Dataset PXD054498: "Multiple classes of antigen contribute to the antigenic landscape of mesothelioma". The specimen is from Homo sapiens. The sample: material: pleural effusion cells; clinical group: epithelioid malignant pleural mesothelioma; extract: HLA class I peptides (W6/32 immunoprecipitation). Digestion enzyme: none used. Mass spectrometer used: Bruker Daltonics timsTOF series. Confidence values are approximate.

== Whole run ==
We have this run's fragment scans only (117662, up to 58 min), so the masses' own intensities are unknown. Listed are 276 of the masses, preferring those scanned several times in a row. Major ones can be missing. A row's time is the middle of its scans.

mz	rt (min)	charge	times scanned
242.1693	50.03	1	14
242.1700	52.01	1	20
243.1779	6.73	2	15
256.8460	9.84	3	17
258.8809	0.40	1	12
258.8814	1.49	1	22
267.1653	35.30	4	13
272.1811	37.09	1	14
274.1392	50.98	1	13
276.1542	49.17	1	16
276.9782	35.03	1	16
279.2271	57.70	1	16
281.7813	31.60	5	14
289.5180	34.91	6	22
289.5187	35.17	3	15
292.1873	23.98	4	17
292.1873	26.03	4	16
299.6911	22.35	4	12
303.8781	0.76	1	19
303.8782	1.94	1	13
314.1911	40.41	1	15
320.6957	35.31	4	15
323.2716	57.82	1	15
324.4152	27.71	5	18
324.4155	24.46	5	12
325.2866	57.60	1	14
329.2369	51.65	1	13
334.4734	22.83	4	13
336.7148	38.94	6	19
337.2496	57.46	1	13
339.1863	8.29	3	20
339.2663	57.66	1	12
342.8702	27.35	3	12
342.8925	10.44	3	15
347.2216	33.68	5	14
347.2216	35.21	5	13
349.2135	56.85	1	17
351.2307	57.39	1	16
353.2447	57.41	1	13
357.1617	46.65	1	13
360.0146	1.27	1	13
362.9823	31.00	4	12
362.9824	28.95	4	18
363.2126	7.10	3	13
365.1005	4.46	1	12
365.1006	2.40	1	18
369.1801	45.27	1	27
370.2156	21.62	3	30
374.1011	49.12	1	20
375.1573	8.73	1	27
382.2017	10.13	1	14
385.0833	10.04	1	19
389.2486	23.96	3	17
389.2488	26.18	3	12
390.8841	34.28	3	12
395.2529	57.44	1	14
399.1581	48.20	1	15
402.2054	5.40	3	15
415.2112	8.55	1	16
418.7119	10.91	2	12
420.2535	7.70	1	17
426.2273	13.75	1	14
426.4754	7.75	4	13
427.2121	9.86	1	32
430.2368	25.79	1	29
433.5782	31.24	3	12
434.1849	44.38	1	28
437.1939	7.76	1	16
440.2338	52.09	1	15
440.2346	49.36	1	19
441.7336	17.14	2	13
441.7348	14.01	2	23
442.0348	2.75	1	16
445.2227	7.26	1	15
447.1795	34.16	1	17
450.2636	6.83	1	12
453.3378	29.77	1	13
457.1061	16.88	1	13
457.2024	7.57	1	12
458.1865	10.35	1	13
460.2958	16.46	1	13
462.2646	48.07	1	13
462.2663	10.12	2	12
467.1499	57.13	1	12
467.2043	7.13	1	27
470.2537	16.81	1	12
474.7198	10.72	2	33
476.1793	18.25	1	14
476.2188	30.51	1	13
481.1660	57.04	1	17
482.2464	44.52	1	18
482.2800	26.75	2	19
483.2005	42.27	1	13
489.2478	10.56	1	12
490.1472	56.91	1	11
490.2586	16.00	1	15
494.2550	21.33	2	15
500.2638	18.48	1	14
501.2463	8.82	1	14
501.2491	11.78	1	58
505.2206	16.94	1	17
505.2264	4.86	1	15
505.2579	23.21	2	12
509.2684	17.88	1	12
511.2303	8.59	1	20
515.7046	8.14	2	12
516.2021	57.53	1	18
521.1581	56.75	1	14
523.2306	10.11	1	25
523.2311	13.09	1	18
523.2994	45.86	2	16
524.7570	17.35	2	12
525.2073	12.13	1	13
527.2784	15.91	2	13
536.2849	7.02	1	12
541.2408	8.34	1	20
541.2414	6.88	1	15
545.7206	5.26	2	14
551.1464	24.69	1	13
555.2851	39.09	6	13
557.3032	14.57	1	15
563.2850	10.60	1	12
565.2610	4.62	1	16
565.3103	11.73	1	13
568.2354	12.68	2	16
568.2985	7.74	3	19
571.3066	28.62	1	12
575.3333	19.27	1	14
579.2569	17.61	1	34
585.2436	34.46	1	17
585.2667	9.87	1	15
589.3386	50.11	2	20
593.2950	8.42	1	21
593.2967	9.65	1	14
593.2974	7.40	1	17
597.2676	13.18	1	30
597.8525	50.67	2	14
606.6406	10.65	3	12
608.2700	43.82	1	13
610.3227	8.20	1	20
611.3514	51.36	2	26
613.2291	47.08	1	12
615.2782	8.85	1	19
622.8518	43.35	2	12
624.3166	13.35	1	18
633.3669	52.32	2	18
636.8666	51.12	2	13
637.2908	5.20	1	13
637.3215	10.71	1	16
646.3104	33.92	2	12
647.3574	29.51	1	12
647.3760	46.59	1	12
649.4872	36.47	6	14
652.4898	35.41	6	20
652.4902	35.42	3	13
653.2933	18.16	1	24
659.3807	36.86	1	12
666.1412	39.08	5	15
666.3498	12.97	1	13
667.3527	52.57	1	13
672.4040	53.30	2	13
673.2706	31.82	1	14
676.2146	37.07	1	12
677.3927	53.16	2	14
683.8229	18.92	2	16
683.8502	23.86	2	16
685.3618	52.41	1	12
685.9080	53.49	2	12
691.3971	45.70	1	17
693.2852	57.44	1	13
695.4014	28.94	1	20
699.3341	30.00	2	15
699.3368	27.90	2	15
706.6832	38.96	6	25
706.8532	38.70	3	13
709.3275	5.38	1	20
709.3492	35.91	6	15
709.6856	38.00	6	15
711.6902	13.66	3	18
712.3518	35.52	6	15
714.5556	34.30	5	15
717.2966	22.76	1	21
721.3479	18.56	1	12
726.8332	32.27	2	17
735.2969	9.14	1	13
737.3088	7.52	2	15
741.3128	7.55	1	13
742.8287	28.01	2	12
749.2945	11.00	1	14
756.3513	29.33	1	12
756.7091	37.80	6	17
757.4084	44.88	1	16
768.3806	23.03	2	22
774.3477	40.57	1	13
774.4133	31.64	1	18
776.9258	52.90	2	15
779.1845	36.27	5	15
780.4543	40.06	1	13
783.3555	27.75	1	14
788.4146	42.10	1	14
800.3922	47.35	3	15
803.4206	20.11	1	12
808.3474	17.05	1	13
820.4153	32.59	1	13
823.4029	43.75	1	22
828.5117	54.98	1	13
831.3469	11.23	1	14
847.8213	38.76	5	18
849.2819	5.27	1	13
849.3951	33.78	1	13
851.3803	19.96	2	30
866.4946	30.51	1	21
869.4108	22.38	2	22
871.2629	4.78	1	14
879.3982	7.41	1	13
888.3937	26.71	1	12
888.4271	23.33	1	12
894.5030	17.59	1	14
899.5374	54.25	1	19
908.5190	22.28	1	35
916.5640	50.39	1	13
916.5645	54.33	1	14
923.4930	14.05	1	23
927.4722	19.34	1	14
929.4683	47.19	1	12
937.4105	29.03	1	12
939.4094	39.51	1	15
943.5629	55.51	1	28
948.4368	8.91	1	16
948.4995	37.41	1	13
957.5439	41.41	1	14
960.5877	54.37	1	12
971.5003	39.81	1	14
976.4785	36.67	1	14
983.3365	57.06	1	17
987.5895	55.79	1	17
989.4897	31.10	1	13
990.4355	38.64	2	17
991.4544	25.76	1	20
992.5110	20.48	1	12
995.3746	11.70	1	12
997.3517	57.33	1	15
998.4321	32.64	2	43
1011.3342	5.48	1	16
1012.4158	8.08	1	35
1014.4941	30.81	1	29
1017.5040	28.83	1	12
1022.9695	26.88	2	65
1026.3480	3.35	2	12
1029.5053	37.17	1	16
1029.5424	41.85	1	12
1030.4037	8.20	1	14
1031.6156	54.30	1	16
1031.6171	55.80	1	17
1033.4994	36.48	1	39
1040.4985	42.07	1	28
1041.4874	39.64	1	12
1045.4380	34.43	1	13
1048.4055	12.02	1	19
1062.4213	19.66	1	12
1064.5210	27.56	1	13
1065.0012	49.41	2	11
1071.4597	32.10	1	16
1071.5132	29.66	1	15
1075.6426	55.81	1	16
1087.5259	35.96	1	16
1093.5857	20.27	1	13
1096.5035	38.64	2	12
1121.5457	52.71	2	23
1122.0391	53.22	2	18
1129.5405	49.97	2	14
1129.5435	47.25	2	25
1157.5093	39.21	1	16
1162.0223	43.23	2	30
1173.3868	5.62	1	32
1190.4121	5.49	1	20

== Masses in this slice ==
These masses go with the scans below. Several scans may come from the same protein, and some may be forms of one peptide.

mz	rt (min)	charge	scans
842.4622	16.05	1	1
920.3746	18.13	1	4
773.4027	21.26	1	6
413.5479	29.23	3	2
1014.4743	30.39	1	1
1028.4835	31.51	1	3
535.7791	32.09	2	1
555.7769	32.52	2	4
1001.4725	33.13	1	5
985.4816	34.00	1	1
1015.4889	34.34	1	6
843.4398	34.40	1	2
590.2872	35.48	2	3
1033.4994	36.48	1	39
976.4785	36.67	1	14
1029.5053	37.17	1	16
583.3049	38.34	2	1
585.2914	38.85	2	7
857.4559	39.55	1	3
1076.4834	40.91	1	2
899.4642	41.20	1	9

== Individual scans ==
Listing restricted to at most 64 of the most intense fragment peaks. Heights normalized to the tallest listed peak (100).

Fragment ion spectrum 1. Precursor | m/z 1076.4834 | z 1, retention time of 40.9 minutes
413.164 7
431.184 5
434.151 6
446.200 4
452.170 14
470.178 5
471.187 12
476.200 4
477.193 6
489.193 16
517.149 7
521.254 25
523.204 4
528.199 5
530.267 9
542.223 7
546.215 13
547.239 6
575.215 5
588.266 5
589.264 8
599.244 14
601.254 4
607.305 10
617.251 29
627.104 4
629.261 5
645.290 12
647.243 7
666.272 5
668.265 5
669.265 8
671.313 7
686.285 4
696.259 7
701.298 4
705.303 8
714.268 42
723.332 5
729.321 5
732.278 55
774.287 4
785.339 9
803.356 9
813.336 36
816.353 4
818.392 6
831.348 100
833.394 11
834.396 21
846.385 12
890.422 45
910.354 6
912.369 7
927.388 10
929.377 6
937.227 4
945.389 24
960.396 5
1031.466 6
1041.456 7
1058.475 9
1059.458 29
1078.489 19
Rank 1: GEGPEFDVNL 99%
From: Neuroblast differentiation-associated protein AHNAK (AHNAK, Q09666)
Fragment matches: {"EGPE internal": 413.16, "GPEF internal": 431.18, "b5-H2O": 452.17, "b5": 470.18, "PEFD internal": 489.19, "PEFDV internal": 588.27, "a6": 589.26, "b6-H2O": 599.24, "y5": 607.31, "b6": 617.25, "b7-H2O": 714.27, "b7": 732.28, "a8": 803.36, "b8-H2O": 813.34, "b8": 831.35, "y7": 833.39, "y8": 890.42, "b9-H2O": 927.39, "b9": 945.39, "parent-H2O": 1058.48, "parent-NH3": 1059.46}

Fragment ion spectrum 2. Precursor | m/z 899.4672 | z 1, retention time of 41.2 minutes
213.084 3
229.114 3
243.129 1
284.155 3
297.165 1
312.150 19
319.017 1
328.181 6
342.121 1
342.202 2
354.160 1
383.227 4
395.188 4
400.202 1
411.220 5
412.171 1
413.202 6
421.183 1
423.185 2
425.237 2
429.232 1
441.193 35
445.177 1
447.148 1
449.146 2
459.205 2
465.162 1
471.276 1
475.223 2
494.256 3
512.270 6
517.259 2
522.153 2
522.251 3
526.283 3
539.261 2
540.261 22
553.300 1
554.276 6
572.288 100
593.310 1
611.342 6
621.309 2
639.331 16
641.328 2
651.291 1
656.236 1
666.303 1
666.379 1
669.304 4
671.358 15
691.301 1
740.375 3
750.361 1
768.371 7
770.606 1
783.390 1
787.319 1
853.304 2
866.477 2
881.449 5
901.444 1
Rank 1: VEVPDVEL 99%
From: Neuroblast differentiation-associated protein AHNAK (AHNAK, Q09666)
Fragment matches: {"PD internal": 213.08, "b2": 229.11, "y2-H2O": 243.13, "VPD internal": 312.15, "b3": 328.18, "y3-H2O": 342.20, "VPDV internal": 411.22, "b4": 425.24, "EVPD internal": 441.19, "a5": 512.27, "b5-H2O": 522.25, "b5": 540.26, "y5-H2O": 554.28, "y5": 572.29, "a6": 611.34, "b6-H2O": 621.31, "b6": 639.33, "y6": 671.36, "a7": 740.38, "b7-H2O": 750.36, "b7": 768.37, "parent-H2O": 881.45}

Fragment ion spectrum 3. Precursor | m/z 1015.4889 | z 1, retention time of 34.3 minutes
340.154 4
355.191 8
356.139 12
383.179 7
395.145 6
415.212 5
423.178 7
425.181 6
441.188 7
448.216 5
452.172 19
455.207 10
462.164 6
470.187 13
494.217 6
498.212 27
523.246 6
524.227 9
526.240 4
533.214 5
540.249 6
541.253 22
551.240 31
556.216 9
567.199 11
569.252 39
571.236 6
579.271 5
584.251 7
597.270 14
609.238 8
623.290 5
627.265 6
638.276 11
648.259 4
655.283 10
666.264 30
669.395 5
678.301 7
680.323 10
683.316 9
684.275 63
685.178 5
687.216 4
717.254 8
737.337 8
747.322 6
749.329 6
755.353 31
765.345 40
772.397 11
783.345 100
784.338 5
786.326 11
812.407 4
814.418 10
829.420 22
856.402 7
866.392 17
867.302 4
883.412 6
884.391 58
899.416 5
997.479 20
Rank 1: GEGPEVDVTL 99%
From: Neuroblast differentiation-associated protein AHNAK (AHNAK, Q09666)
Fragment matches: {"VDVT internal": 415.21, "PEVD internal": 441.19, "b5-H2O": 452.17, "b5": 470.19, "a6": 541.25, "b6-H2O": 551.24, "b6": 569.25, "b7-H2O": 666.26, "b7": 684.28, "a8": 755.35, "b8-H2O": 765.35, "y7": 772.40, "b8": 783.35, "b8 iso1": 784.34, "y8": 829.42, "a9": 856.40, "b9-H2O": 866.39, "b9": 884.39, "parent-H2O": 997.48}

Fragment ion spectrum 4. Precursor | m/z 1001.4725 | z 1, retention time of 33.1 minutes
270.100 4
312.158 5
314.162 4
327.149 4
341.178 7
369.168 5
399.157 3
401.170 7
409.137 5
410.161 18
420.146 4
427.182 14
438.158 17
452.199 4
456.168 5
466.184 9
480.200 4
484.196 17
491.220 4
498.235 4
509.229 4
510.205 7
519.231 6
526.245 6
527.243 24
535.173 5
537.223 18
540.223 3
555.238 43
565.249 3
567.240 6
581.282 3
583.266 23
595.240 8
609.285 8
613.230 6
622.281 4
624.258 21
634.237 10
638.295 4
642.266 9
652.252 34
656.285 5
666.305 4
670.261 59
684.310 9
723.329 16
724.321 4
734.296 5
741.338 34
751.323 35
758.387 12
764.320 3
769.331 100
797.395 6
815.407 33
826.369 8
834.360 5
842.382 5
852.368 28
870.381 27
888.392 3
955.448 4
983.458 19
Rank 1: GEGPDVDVTL 99%
From: Neuroblast differentiation-associated protein AHNAK (AHNAK, Q09666)
Fragment matches: {"PDV internal": 312.16, "GPDV internal": 369.17, "PDVD internal": 427.18, "b5-H2O": 438.16, "b5": 456.17, "PDVDV internal": 526.25, "a6": 527.24, "b6-H2O": 537.22, "b6": 555.24, "a7": 642.27, "b7-H2O": 652.25, "b7": 670.26, "a8": 741.34, "b8-H2O": 751.32, "y7": 758.39, "b8": 769.33, "y8-H2O": 797.40, "y8": 815.41, "a9": 842.38, "b9-H2O": 852.37, "b9": 870.38, "parent-H2O": 983.46}

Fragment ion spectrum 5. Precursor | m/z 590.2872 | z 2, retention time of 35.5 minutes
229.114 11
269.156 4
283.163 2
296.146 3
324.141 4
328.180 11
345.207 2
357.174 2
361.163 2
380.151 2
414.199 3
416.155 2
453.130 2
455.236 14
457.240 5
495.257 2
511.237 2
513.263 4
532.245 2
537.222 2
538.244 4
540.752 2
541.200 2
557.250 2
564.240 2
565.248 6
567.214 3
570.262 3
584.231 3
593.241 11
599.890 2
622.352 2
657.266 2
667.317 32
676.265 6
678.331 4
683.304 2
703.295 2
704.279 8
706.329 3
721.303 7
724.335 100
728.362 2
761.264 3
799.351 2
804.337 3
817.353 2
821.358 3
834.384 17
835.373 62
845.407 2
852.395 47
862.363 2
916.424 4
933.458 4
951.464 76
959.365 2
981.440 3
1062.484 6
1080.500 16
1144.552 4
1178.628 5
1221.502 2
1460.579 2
Rank 1: VEVQGPDWHL 99%
From: Neuroblast differentiation-associated protein AHNAK (AHNAK, Q09666)
Fragment matches: {"b2": 229.11, "y2": 269.16, "WH-CO internal": 296.15, "WH internal": 324.14, "b3": 328.18, "EVQ internal": 357.17, "EVQG internal": 414.20, "y3": 455.24, "b5-H2O": 495.26, "b5": 513.26, "y9-NH3++": 532.25, "y9++": 540.75, "y4": 570.26, "y5": 667.32, "y6-H2O": 706.33, "y6": 724.34, "y7-H2O": 834.38, "y7-NH3": 835.37, "y7": 852.40, "y8-H2O": 933.46, "y8": 951.46, "y9-H2O": 1062.48, "y9": 1080.50}

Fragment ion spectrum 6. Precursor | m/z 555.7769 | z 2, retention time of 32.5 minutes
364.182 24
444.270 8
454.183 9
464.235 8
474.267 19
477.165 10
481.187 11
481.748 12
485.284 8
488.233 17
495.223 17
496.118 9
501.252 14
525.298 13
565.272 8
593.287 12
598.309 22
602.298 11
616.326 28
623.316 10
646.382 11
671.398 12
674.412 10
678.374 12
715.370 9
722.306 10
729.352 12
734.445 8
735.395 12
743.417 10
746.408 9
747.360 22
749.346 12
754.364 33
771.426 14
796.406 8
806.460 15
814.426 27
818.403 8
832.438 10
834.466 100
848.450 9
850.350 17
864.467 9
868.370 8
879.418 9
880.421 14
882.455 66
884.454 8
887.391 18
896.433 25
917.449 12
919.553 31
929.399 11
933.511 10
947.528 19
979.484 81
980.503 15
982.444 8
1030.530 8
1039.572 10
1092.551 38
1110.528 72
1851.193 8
Rank 1: MPKMKMPTF 99%
From: Neuroblast differentiation-associated protein AHNAK (AHNAK, Q09666)
Fragment matches: {"y3": 364.18, "b8-H2O++": 464.24, "y8-NH3++": 481.75, "PKMK internal": 485.28, "b4": 488.23, "y4": 495.22, "b5-H2O": 598.31, "b5": 616.33, "y5": 623.32, "b6-H2O": 729.35, "b6": 747.36, "y6": 754.36, "y7": 882.46, "y8": 979.48, "y8 iso1": 980.50, "parent": 1110.53}

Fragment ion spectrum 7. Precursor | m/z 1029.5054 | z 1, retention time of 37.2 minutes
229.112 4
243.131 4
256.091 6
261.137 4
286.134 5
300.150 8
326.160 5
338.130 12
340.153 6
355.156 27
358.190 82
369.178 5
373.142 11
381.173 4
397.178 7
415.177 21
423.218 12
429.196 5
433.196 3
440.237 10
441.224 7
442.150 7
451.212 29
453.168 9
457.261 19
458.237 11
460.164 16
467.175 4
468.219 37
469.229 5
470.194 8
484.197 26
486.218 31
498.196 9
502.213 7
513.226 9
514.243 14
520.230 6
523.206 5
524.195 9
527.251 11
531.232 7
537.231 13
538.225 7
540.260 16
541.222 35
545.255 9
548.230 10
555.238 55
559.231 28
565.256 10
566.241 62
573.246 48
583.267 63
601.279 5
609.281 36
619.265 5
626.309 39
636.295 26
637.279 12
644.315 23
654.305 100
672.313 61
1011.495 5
Rank 1: GEIDASVPEL 99%
From: Neuroblast differentiation-associated protein AHNAK (AHNAK, Q09666)
Fragment matches: {"y2-H2O": 243.13, "y2": 261.14, "b3": 300.15, "y3": 358.19, "b4": 415.18, "EIDA internal": 429.20, "y4": 457.26, "b5": 486.22, "a6": 545.26, "b6-H2O": 555.24, "b6": 573.25, "a7": 644.32, "b7-H2O": 654.31, "b7": 672.31, "parent-H2O": 1011.50}

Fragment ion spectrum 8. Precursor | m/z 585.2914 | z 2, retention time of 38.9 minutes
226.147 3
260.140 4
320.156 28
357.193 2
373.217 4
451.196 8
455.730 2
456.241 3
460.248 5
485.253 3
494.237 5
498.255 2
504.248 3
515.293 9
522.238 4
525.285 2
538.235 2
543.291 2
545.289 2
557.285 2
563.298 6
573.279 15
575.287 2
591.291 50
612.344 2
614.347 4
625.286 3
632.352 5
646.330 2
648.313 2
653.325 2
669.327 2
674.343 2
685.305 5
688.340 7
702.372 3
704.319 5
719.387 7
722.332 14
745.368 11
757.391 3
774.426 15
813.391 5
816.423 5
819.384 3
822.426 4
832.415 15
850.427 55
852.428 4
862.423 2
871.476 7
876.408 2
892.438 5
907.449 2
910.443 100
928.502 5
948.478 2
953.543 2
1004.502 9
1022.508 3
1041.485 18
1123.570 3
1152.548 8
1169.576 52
Rank 1: KMPKFSMPGF 99%
From: Neuroblast differentiation-associated protein AHNAK (AHNAK, Q09666)
Fragment matches: {"b2": 260.14, "y3": 320.16, "b3": 357.19, "PKF internal": 373.22, "y4": 451.20, "y8++": 455.73, "PKFS internal": 460.25, "b9-NH3++": 494.24, "y5": 538.24, "PKFSM internal": 591.29, "b5-H2O": 614.35, "b5": 632.35, "y6": 685.31, "PKFSMP internal": 688.34, "b6-NH3": 702.37, "b6": 719.39, "y7": 813.39, "a7": 822.43, "b7-H2O": 832.42, "b7": 850.43, "y8-H2O": 892.44, "y8": 910.44, "b9": 1004.50, "y9": 1041.49, "parent": 1169.58}

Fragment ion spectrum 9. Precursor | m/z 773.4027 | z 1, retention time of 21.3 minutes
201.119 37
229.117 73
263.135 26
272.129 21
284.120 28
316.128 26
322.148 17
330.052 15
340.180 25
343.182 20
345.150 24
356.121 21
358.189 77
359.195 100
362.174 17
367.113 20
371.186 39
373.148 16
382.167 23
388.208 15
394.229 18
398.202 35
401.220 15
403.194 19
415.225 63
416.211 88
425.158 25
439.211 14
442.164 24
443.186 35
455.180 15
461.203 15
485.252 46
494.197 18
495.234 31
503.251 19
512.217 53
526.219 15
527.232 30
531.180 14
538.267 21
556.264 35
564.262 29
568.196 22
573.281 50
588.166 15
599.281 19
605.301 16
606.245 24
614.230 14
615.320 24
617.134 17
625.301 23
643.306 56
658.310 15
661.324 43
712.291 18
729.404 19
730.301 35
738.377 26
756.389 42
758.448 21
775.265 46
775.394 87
Rank 1: ISASGPEL 85%; or something unlisted 15%
From: Neuroblast differentiation-associated protein AHNAK (AHNAK, Q09666)
Fragment matches: {"b2": 201.12, "GPE internal": 284.12, "y3-H2O": 340.18, "y3": 358.19, "b4": 359.20, "b5-H2O": 398.20, "y4": 415.23, "b5": 416.21, "b6-H2O": 495.23, "y6": 573.28, "parent-NH3": 756.39}

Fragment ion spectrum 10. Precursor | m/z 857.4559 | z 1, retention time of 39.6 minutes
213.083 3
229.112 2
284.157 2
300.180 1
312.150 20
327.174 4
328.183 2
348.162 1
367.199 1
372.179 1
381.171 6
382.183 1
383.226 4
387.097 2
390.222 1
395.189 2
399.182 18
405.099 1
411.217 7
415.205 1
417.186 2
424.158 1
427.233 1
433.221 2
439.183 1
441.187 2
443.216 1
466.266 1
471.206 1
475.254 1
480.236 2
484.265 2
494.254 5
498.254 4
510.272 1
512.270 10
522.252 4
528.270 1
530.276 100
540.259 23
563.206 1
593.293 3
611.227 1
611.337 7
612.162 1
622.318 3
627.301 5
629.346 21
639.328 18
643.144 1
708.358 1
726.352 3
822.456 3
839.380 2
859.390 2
Rank 1: VEVPDVSL 99%
From: Neuroblast differentiation-associated protein AHNAK (AHNAK, Q09666)
Fragment matches: {"PD internal": 213.08, "b2": 229.11, "a3": 300.18, "VPD internal": 312.15, "b3": 328.18, "PDVS internal": 399.18, "VPDV internal": 411.22, "y4-H2O": 415.21, "y4": 433.22, "EVPD internal": 441.19, "y5-H2O": 512.27, "b5-H2O": 522.25, "y5": 530.28, "b5": 540.26, "y6-H2O": 611.34, "y6": 629.35, "b6": 639.33, "b7-H2O": 708.36, "b7": 726.35}

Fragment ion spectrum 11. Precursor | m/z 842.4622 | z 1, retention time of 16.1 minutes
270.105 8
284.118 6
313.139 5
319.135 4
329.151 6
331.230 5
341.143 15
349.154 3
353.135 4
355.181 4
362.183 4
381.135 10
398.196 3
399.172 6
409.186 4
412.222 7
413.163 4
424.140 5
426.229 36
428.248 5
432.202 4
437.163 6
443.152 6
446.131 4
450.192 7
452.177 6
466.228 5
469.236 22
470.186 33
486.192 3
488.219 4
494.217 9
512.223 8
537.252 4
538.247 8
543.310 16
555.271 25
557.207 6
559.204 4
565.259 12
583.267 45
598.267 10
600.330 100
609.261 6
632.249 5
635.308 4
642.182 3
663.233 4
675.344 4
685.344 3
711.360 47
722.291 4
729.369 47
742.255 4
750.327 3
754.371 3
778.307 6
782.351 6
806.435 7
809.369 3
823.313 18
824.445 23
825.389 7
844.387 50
Rank 1: IEGPDAKL 98%
From: Neuroblast differentiation-associated protein AHNAK (AHNAK, Q09666)
Fragment matches: {"GPD internal": 270.11, "EGP internal": 284.12, "y3": 331.23, "GPDA internal": 341.14, "y4-H2O": 428.25, "b5-H2O": 494.22, "b5": 512.22, "y5": 543.31, "a6": 555.27, "b6-H2O": 565.26, "b6": 583.27, "y6": 600.33, "b7": 711.36, "y7": 729.37, "parent-H2O": 824.45}

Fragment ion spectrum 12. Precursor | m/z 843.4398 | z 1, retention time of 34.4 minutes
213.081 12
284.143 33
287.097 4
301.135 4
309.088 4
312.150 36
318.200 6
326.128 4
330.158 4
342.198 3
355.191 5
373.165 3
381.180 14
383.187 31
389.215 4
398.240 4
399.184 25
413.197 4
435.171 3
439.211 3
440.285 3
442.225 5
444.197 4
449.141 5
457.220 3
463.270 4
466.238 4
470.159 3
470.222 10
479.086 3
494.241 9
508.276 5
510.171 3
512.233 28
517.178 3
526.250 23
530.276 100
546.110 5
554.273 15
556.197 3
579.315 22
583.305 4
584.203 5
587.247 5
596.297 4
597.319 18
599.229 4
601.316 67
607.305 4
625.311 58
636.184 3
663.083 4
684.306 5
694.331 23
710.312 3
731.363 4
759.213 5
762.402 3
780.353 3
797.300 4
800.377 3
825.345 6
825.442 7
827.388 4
Rank 1: IEAPDVSL 99%
From: Neuroblast differentiation-associated protein AHNAK (AHNAK, Q09666)
Fragment matches: {"PD internal": 213.08, "PDV internal": 312.15, "y3": 318.20, "APDV internal": 383.19, "PDVS internal": 399.18, "b5": 526.25, "y5": 530.28, "y6-H2O": 583.31, "a6": 597.32, "y6": 601.32, "b6-H2O": 607.31, "b6": 625.31, "b7-H2O": 694.33, "parent-H2O": 825.44}

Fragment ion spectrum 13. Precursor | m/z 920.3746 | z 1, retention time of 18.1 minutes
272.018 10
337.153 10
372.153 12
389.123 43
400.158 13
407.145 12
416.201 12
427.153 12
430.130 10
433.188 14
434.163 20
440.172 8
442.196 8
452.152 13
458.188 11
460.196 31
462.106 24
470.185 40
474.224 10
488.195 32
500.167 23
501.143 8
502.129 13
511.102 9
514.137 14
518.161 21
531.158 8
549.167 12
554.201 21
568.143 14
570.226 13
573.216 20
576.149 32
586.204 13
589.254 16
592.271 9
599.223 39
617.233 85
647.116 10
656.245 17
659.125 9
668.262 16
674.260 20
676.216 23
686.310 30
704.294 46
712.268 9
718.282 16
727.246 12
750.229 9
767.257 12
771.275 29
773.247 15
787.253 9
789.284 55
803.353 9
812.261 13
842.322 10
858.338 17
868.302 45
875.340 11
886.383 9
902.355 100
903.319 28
Rank 1: SEDGVEGDL 99%
From: Neuroblast differentiation-associated protein AHNAK (AHNAK, Q09666)
Fragment matches: {"b4": 389.12, "y4": 433.19, "a5": 460.20, "b5-H2O": 470.19, "b5": 488.20, "b6-H2O": 599.22, "b6": 617.23, "b7-H2O": 656.25, "b7": 674.26, "y7": 704.29, "b8-H2O": 771.28, "b8": 789.28, "parent-H2O": 902.36}

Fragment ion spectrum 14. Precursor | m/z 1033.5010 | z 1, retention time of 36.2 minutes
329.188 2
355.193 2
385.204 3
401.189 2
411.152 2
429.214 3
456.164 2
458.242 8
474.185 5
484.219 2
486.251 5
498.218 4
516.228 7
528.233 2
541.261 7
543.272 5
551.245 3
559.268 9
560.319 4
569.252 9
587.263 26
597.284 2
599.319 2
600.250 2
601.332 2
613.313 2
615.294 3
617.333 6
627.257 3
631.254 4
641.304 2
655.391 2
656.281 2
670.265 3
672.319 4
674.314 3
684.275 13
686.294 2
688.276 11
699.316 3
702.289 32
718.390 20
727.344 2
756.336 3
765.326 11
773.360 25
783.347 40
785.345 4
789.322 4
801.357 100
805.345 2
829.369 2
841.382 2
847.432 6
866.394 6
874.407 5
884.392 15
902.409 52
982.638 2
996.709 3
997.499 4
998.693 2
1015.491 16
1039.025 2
Rank 1: GEETGIDVTL 99%
From: Neuroblast differentiation-associated protein AHNAK (AHNAK, Q09666)
Fragment matches: {"GIDV internal": 385.20, "b5-H2O": 456.16, "b5": 474.19, "a6": 559.27, "y5": 560.32, "b6-H2O": 569.25, "b6": 587.26, "y6": 617.33, "b7-H2O": 684.28, "b7": 702.29, "y7": 718.39, "a8": 773.36, "b8-H2O": 783.35, "b8": 801.36, "y8": 847.43, "a9": 874.41, "b9-H2O": 884.39, "b9": 902.41, "parent-H2O": 1015.49}

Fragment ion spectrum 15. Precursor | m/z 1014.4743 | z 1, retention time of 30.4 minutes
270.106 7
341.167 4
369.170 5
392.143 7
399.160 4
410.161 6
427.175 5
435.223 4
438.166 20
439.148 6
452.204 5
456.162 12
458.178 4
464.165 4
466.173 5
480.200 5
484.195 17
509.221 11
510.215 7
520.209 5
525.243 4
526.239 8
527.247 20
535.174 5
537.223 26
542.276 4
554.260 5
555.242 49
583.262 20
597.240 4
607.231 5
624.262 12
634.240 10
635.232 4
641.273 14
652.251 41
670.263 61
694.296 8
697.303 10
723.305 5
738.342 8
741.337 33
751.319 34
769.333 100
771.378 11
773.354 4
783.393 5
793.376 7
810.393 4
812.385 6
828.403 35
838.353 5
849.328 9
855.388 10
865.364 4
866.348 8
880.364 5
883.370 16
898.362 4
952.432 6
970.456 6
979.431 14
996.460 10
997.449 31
Rank 1: GEGPDVDVNL 99%
From: Neuroblast differentiation-associated protein AHNAK (AHNAK, Q09666)
Fragment matches: {"GPD internal": 270.11, "GPDV internal": 369.17, "PDVD internal": 427.18, "b5-H2O": 438.17, "b5": 456.16, "PDVDV internal": 526.24, "a6": 527.25, "b6-H2O": 537.22, "y5-NH3": 542.28, "b6": 555.24, "b7-H2O": 652.25, "b7": 670.26, "a8": 741.34, "b8-H2O": 751.32, "b8": 769.33, "y7": 771.38, "y8-H2O": 810.39, "y8": 828.40, "a9": 855.39, "b9-H2O": 865.36, "b9-NH3": 866.35, "b9": 883.37, "parent-H2O": 996.46, "parent-NH3": 997.45}

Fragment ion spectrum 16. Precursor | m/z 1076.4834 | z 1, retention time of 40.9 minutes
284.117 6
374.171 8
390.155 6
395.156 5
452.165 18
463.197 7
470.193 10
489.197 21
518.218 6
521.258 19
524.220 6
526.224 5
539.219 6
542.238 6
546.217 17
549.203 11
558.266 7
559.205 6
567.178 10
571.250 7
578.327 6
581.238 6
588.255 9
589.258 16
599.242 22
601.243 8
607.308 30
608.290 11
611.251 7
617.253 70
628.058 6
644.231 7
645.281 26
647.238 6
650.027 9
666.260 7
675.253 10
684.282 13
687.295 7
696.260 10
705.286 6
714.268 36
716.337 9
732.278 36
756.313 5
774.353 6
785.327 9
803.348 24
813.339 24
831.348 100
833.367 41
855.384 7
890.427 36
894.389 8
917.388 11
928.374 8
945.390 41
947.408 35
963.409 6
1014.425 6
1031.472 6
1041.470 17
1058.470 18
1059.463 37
The same precursor as scan 1 and at about the same time. Recurring here: that scan's b6, b7, b8, b9, y5 and y8.
Rank 1: GEGPEFDVNL 99%
From: Neuroblast differentiation-associated protein AHNAK (AHNAK, Q09666)
Fragment matches: {"PEF internal": 374.17, "b5": 470.19, "PEFD internal": 489.20, "PEFDV internal": 588.26, "a6": 589.26, "b6-H2O": 599.24, "y5": 607.31, "b6": 617.25, "b7-H2O": 714.27, "b7": 732.28, "a8": 803.35, "b8-H2O": 813.34, "b8": 831.35, "y8": 890.43, "a9": 917.39, "b9-NH3": 928.37, "b9": 945.39, "parent-H2O": 1058.47, "parent-NH3": 1059.46}

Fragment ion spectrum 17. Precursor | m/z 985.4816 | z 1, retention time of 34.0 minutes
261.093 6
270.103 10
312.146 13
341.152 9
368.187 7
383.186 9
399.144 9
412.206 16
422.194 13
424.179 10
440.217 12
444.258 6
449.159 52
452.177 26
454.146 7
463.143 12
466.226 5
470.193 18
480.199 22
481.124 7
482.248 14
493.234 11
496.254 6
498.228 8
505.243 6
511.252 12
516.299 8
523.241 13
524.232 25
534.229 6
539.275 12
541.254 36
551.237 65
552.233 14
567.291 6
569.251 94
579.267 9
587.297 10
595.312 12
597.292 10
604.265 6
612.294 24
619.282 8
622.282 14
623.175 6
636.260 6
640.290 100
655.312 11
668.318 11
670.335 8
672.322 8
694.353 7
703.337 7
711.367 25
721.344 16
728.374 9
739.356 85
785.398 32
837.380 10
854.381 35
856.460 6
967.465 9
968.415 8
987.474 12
Rank 1: AEGPDVAVDL 99%
From: Neuroblast differentiation-associated protein AHNAK (AHNAK, Q09666)
Fragment matches: {"GPD internal": 270.10, "PDVA internal": 383.19, "EGPD internal": 399.14, "b5-H2O": 452.18, "y5": 516.30, "a6": 541.25, "b6-H2O": 551.24, "b6-H2O iso1": 552.23, "b6": 569.25, "PDVAVD internal": 597.29, "a7": 612.29, "b7-H2O": 622.28, "b7": 640.29, "a8": 711.37, "b8-H2O": 721.34, "y7": 728.37, "b8": 739.36, "y8": 785.40, "b9": 854.38, "parent-H2O": 967.47}

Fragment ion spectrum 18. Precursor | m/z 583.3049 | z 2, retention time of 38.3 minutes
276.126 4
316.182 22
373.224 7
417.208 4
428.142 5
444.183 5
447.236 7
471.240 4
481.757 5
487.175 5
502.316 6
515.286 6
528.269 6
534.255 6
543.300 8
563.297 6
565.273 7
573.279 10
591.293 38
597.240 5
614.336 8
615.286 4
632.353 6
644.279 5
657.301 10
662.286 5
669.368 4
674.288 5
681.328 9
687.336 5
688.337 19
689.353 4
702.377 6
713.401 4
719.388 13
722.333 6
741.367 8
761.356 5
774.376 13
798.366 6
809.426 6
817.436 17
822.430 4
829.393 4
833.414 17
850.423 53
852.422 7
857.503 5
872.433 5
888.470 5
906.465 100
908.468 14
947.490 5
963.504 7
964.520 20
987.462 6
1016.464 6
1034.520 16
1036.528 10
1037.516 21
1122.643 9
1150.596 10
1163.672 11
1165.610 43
Rank 1: KMPKFSMPSL 99%
From: Neuroblast differentiation-associated protein AHNAK (AHNAK, Q09666)
Fragment matches: {"y3": 316.18, "PKF internal": 373.22, "b7-NH3++": 417.21, "y4": 447.24, "y5": 534.26, "PKFSM internal": 591.29, "b5-H2O": 614.34, "b5": 632.35, "y6": 681.33, "b6-NH3": 702.38, "b6": 719.39, "y7": 809.43, "a7": 822.43, "b7-NH3": 833.41, "b7": 850.42, "y8-H2O": 888.47, "y8": 906.47, "b8": 947.49, "b9": 1034.52, "y9": 1037.52, "parent": 1165.61}

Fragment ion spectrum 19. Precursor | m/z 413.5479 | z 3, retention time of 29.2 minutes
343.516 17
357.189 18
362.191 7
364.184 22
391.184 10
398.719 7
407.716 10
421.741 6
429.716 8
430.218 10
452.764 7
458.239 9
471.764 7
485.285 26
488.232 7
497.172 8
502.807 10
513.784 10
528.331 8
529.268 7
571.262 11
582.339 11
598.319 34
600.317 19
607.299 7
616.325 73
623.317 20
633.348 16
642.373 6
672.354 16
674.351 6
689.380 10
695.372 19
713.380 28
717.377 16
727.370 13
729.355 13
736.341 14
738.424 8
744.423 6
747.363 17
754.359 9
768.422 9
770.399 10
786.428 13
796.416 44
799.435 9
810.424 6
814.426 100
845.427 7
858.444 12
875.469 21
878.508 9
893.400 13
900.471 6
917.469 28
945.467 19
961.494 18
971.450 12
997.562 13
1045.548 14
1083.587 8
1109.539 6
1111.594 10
Relative to scan 6, this peptide measures about 128.08 Da heavier. Shared peaks include scan 6's y3, y5 and y6. Moved by the same mass: scan 6's b4 to 616.33 (b5 here), b5 to 744.42 (b6 here).
Rank 1: KMPKMKMPTF 95%
From: Neuroblast differentiation-associated protein AHNAK (AHNAK, Q09666)
Fragment matches: {"b3": 357.19, "y3": 364.18, "MKM internal": 391.18, "b7-NH3++": 429.72, "KMPT internal": 458.24, "b4": 485.29, "MPKM internal": 488.23, "b5-H2O": 598.32, "b5": 616.33, "y5": 623.32, "PKMKMP internal": 713.38, "y6-H2O": 736.34, "b6": 744.42, "y6": 754.36, "b7-NH3": 858.44, "b7": 875.47, "y8-H2O": 961.49}

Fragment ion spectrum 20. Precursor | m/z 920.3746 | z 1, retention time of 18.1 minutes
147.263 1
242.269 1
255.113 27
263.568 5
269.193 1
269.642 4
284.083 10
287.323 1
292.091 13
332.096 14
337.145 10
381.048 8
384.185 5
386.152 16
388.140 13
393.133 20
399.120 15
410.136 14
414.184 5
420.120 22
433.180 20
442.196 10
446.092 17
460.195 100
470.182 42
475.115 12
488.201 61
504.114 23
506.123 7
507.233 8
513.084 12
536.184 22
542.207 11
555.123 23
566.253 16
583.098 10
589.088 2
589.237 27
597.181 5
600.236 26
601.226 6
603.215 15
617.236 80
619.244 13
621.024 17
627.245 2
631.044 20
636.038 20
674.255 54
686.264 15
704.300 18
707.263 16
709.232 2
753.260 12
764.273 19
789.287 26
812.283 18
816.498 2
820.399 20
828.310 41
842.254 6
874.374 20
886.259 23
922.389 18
The same precursor as scan 13 and at about the same time. Recurring here: that scan's b5, b6, b7, b8, y4 and y7.
Rank 1: SEDGVEGDL 99%
From: Neuroblast differentiation-associated protein AHNAK (AHNAK, Q09666)
Fragment matches: {"b3": 332.10, "y4": 433.18, "a5": 460.20, "b5-H2O": 470.18, "b5": 488.20, "a6": 589.24, "b6": 617.24, "b7": 674.26, "y7-H2O": 686.26, "y7": 704.30, "b8": 789.29}

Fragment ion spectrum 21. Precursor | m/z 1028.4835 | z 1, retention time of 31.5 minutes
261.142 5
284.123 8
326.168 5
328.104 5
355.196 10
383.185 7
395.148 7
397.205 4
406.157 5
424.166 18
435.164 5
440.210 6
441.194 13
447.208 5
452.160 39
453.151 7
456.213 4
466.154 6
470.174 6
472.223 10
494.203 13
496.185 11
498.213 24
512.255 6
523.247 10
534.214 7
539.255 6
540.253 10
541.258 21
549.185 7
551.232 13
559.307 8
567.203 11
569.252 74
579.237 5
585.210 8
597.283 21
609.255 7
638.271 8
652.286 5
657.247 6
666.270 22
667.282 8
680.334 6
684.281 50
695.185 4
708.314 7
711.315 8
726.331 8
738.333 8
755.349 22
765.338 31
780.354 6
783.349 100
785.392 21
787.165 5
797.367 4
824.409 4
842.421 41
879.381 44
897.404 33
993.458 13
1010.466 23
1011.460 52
Rank 1: GEGPEVDVNL 99%
From: Neuroblast differentiation-associated protein AHNAK (AHNAK, Q09666)
Fragment matches: {"EGP internal": 284.12, "PEV internal": 326.17, "GPEV internal": 383.19, "PEVD internal": 441.19, "a6": 541.26, "y5": 559.31, "b6": 569.25, "b7-H2O": 666.27, "b7-H2O iso1": 667.28, "b7": 684.28, "a8": 755.35, "b8-H2O": 765.34, "b8": 783.35, "y7": 785.39, "y8-H2O": 824.41, "y8": 842.42, "b9-H2O": 879.38, "b9": 897.40, "parent-H2O": 1010.47, "parent-NH3": 1011.46}

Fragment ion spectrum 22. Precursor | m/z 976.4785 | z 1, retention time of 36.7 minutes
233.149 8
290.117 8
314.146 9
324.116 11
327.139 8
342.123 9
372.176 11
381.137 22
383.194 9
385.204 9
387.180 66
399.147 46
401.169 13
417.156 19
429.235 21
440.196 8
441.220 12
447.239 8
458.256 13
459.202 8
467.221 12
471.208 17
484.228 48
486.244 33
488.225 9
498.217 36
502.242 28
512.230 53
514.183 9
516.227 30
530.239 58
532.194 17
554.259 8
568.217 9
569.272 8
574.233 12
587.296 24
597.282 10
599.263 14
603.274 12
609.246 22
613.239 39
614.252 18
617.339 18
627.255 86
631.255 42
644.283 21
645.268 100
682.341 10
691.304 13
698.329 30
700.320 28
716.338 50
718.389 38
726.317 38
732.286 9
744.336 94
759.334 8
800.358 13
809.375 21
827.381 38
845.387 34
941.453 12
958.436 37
Relative to scan 14, the neutral mass is about 57.02 Da lighter. The peaks in common include scan 14's y6 and y7. Moved by the same mass: that scan's b5 to 417.16 (b4 here), b6 to 530.24 (b5 here), b7 to 645.27 (b6 here), b8 to 744.34 (b7 here), b9 to 845.39 (b8 here).
Rank 1: EETGIDVTL 99%
From: Neuroblast differentiation-associated protein AHNAK (AHNAK, Q09666)
Fragment matches: {"y2": 233.15, "GIDV internal": 385.20, "TGID internal": 387.18, "b4-H2O": 399.15, "b4": 417.16, "y4-H2O": 429.24, "y4": 447.24, "a5": 502.24, "b5-H2O": 512.23, "b5": 530.24, "y6": 617.34, "b6-H2O": 627.26, "b6": 645.27, "a7": 716.34, "y7": 718.39, "b7-H2O": 726.32, "b7": 744.34, "b8-H2O": 827.38, "b8": 845.39, "parent-H2O": 958.44}

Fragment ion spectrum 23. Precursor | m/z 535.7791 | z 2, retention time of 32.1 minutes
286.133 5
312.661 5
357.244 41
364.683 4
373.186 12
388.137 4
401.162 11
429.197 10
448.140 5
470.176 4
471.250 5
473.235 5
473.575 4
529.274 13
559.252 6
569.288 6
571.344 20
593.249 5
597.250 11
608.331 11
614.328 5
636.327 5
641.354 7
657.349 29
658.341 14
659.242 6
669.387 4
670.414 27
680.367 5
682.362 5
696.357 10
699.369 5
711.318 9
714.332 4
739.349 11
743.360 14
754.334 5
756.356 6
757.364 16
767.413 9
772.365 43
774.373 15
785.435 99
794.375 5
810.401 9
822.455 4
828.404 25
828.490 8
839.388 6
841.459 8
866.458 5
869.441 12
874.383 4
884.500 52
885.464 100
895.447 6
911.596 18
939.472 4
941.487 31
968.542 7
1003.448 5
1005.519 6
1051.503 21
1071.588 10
Rank 1: GEVDVDVPKL 90%
From: Neuroblast differentiation-associated protein AHNAK (AHNAK, Q09666)
Fragment matches: {"b3": 286.13, "y3": 357.24, "b4": 401.16, "VDVD internal": 429.20, "y5": 571.34, "b6-H2O": 597.25, "y6": 670.41, "b7": 714.33, "y7-H2O": 767.41, "y7": 785.44, "y8": 884.50, "b9": 939.47}

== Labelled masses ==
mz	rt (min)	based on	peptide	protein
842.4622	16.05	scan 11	IEGPDAKL	AHNAK
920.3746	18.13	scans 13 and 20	SEDGVEGDL	AHNAK
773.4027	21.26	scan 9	ISASGPEL	AHNAK
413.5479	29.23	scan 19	KMPKMKMPTF	AHNAK
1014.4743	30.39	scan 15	GEGPDVDVNL	AHNAK
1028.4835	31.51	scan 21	GEGPEVDVNL	AHNAK
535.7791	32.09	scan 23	GEVDVDVPKL	AHNAK
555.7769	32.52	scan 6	MPKMKMPTF	AHNAK
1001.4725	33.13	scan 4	GEGPDVDVTL	AHNAK
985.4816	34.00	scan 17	AEGPDVAVDL	AHNAK
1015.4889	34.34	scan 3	GEGPEVDVTL	AHNAK
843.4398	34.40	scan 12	IEAPDVSL	AHNAK
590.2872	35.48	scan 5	VEVQGPDWHL	AHNAK
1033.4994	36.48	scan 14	GEETGIDVTL	AHNAK
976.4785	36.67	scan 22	EETGIDVTL	AHNAK
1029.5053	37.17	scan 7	GEIDASVPEL	AHNAK
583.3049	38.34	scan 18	KMPKFSMPSL	AHNAK
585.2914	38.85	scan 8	KMPKFSMPGF	AHNAK
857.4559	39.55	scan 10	VEVPDVSL	AHNAK
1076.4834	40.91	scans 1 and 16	GEGPEFDVNL	AHNAK
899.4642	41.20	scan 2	VEVPDVEL	AHNAK

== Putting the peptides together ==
- Scans 1, 2, 3, 4, 5, 6, 7, 8, 9, 10, 11, 12, 13, 14, 15, 16, 17, 18, 19, 20, 21, 22 and 23: 21 peptides of Neuroblast differentiation-associated protein AHNAK (AHNAK, Q09666). These scans cover residues 135-143, 229-236, 446-455, 627-636, 866-875, 881-890, 1002-1011, 1013-1022, 1141-1150, 1164-1171, 1292-1299, 1427-1434, 1797-1806, 1891-1898, 2402-2411, 2781-2790, 3489-3498, 3617-3626 and 4331-4340 of its 5890 residues.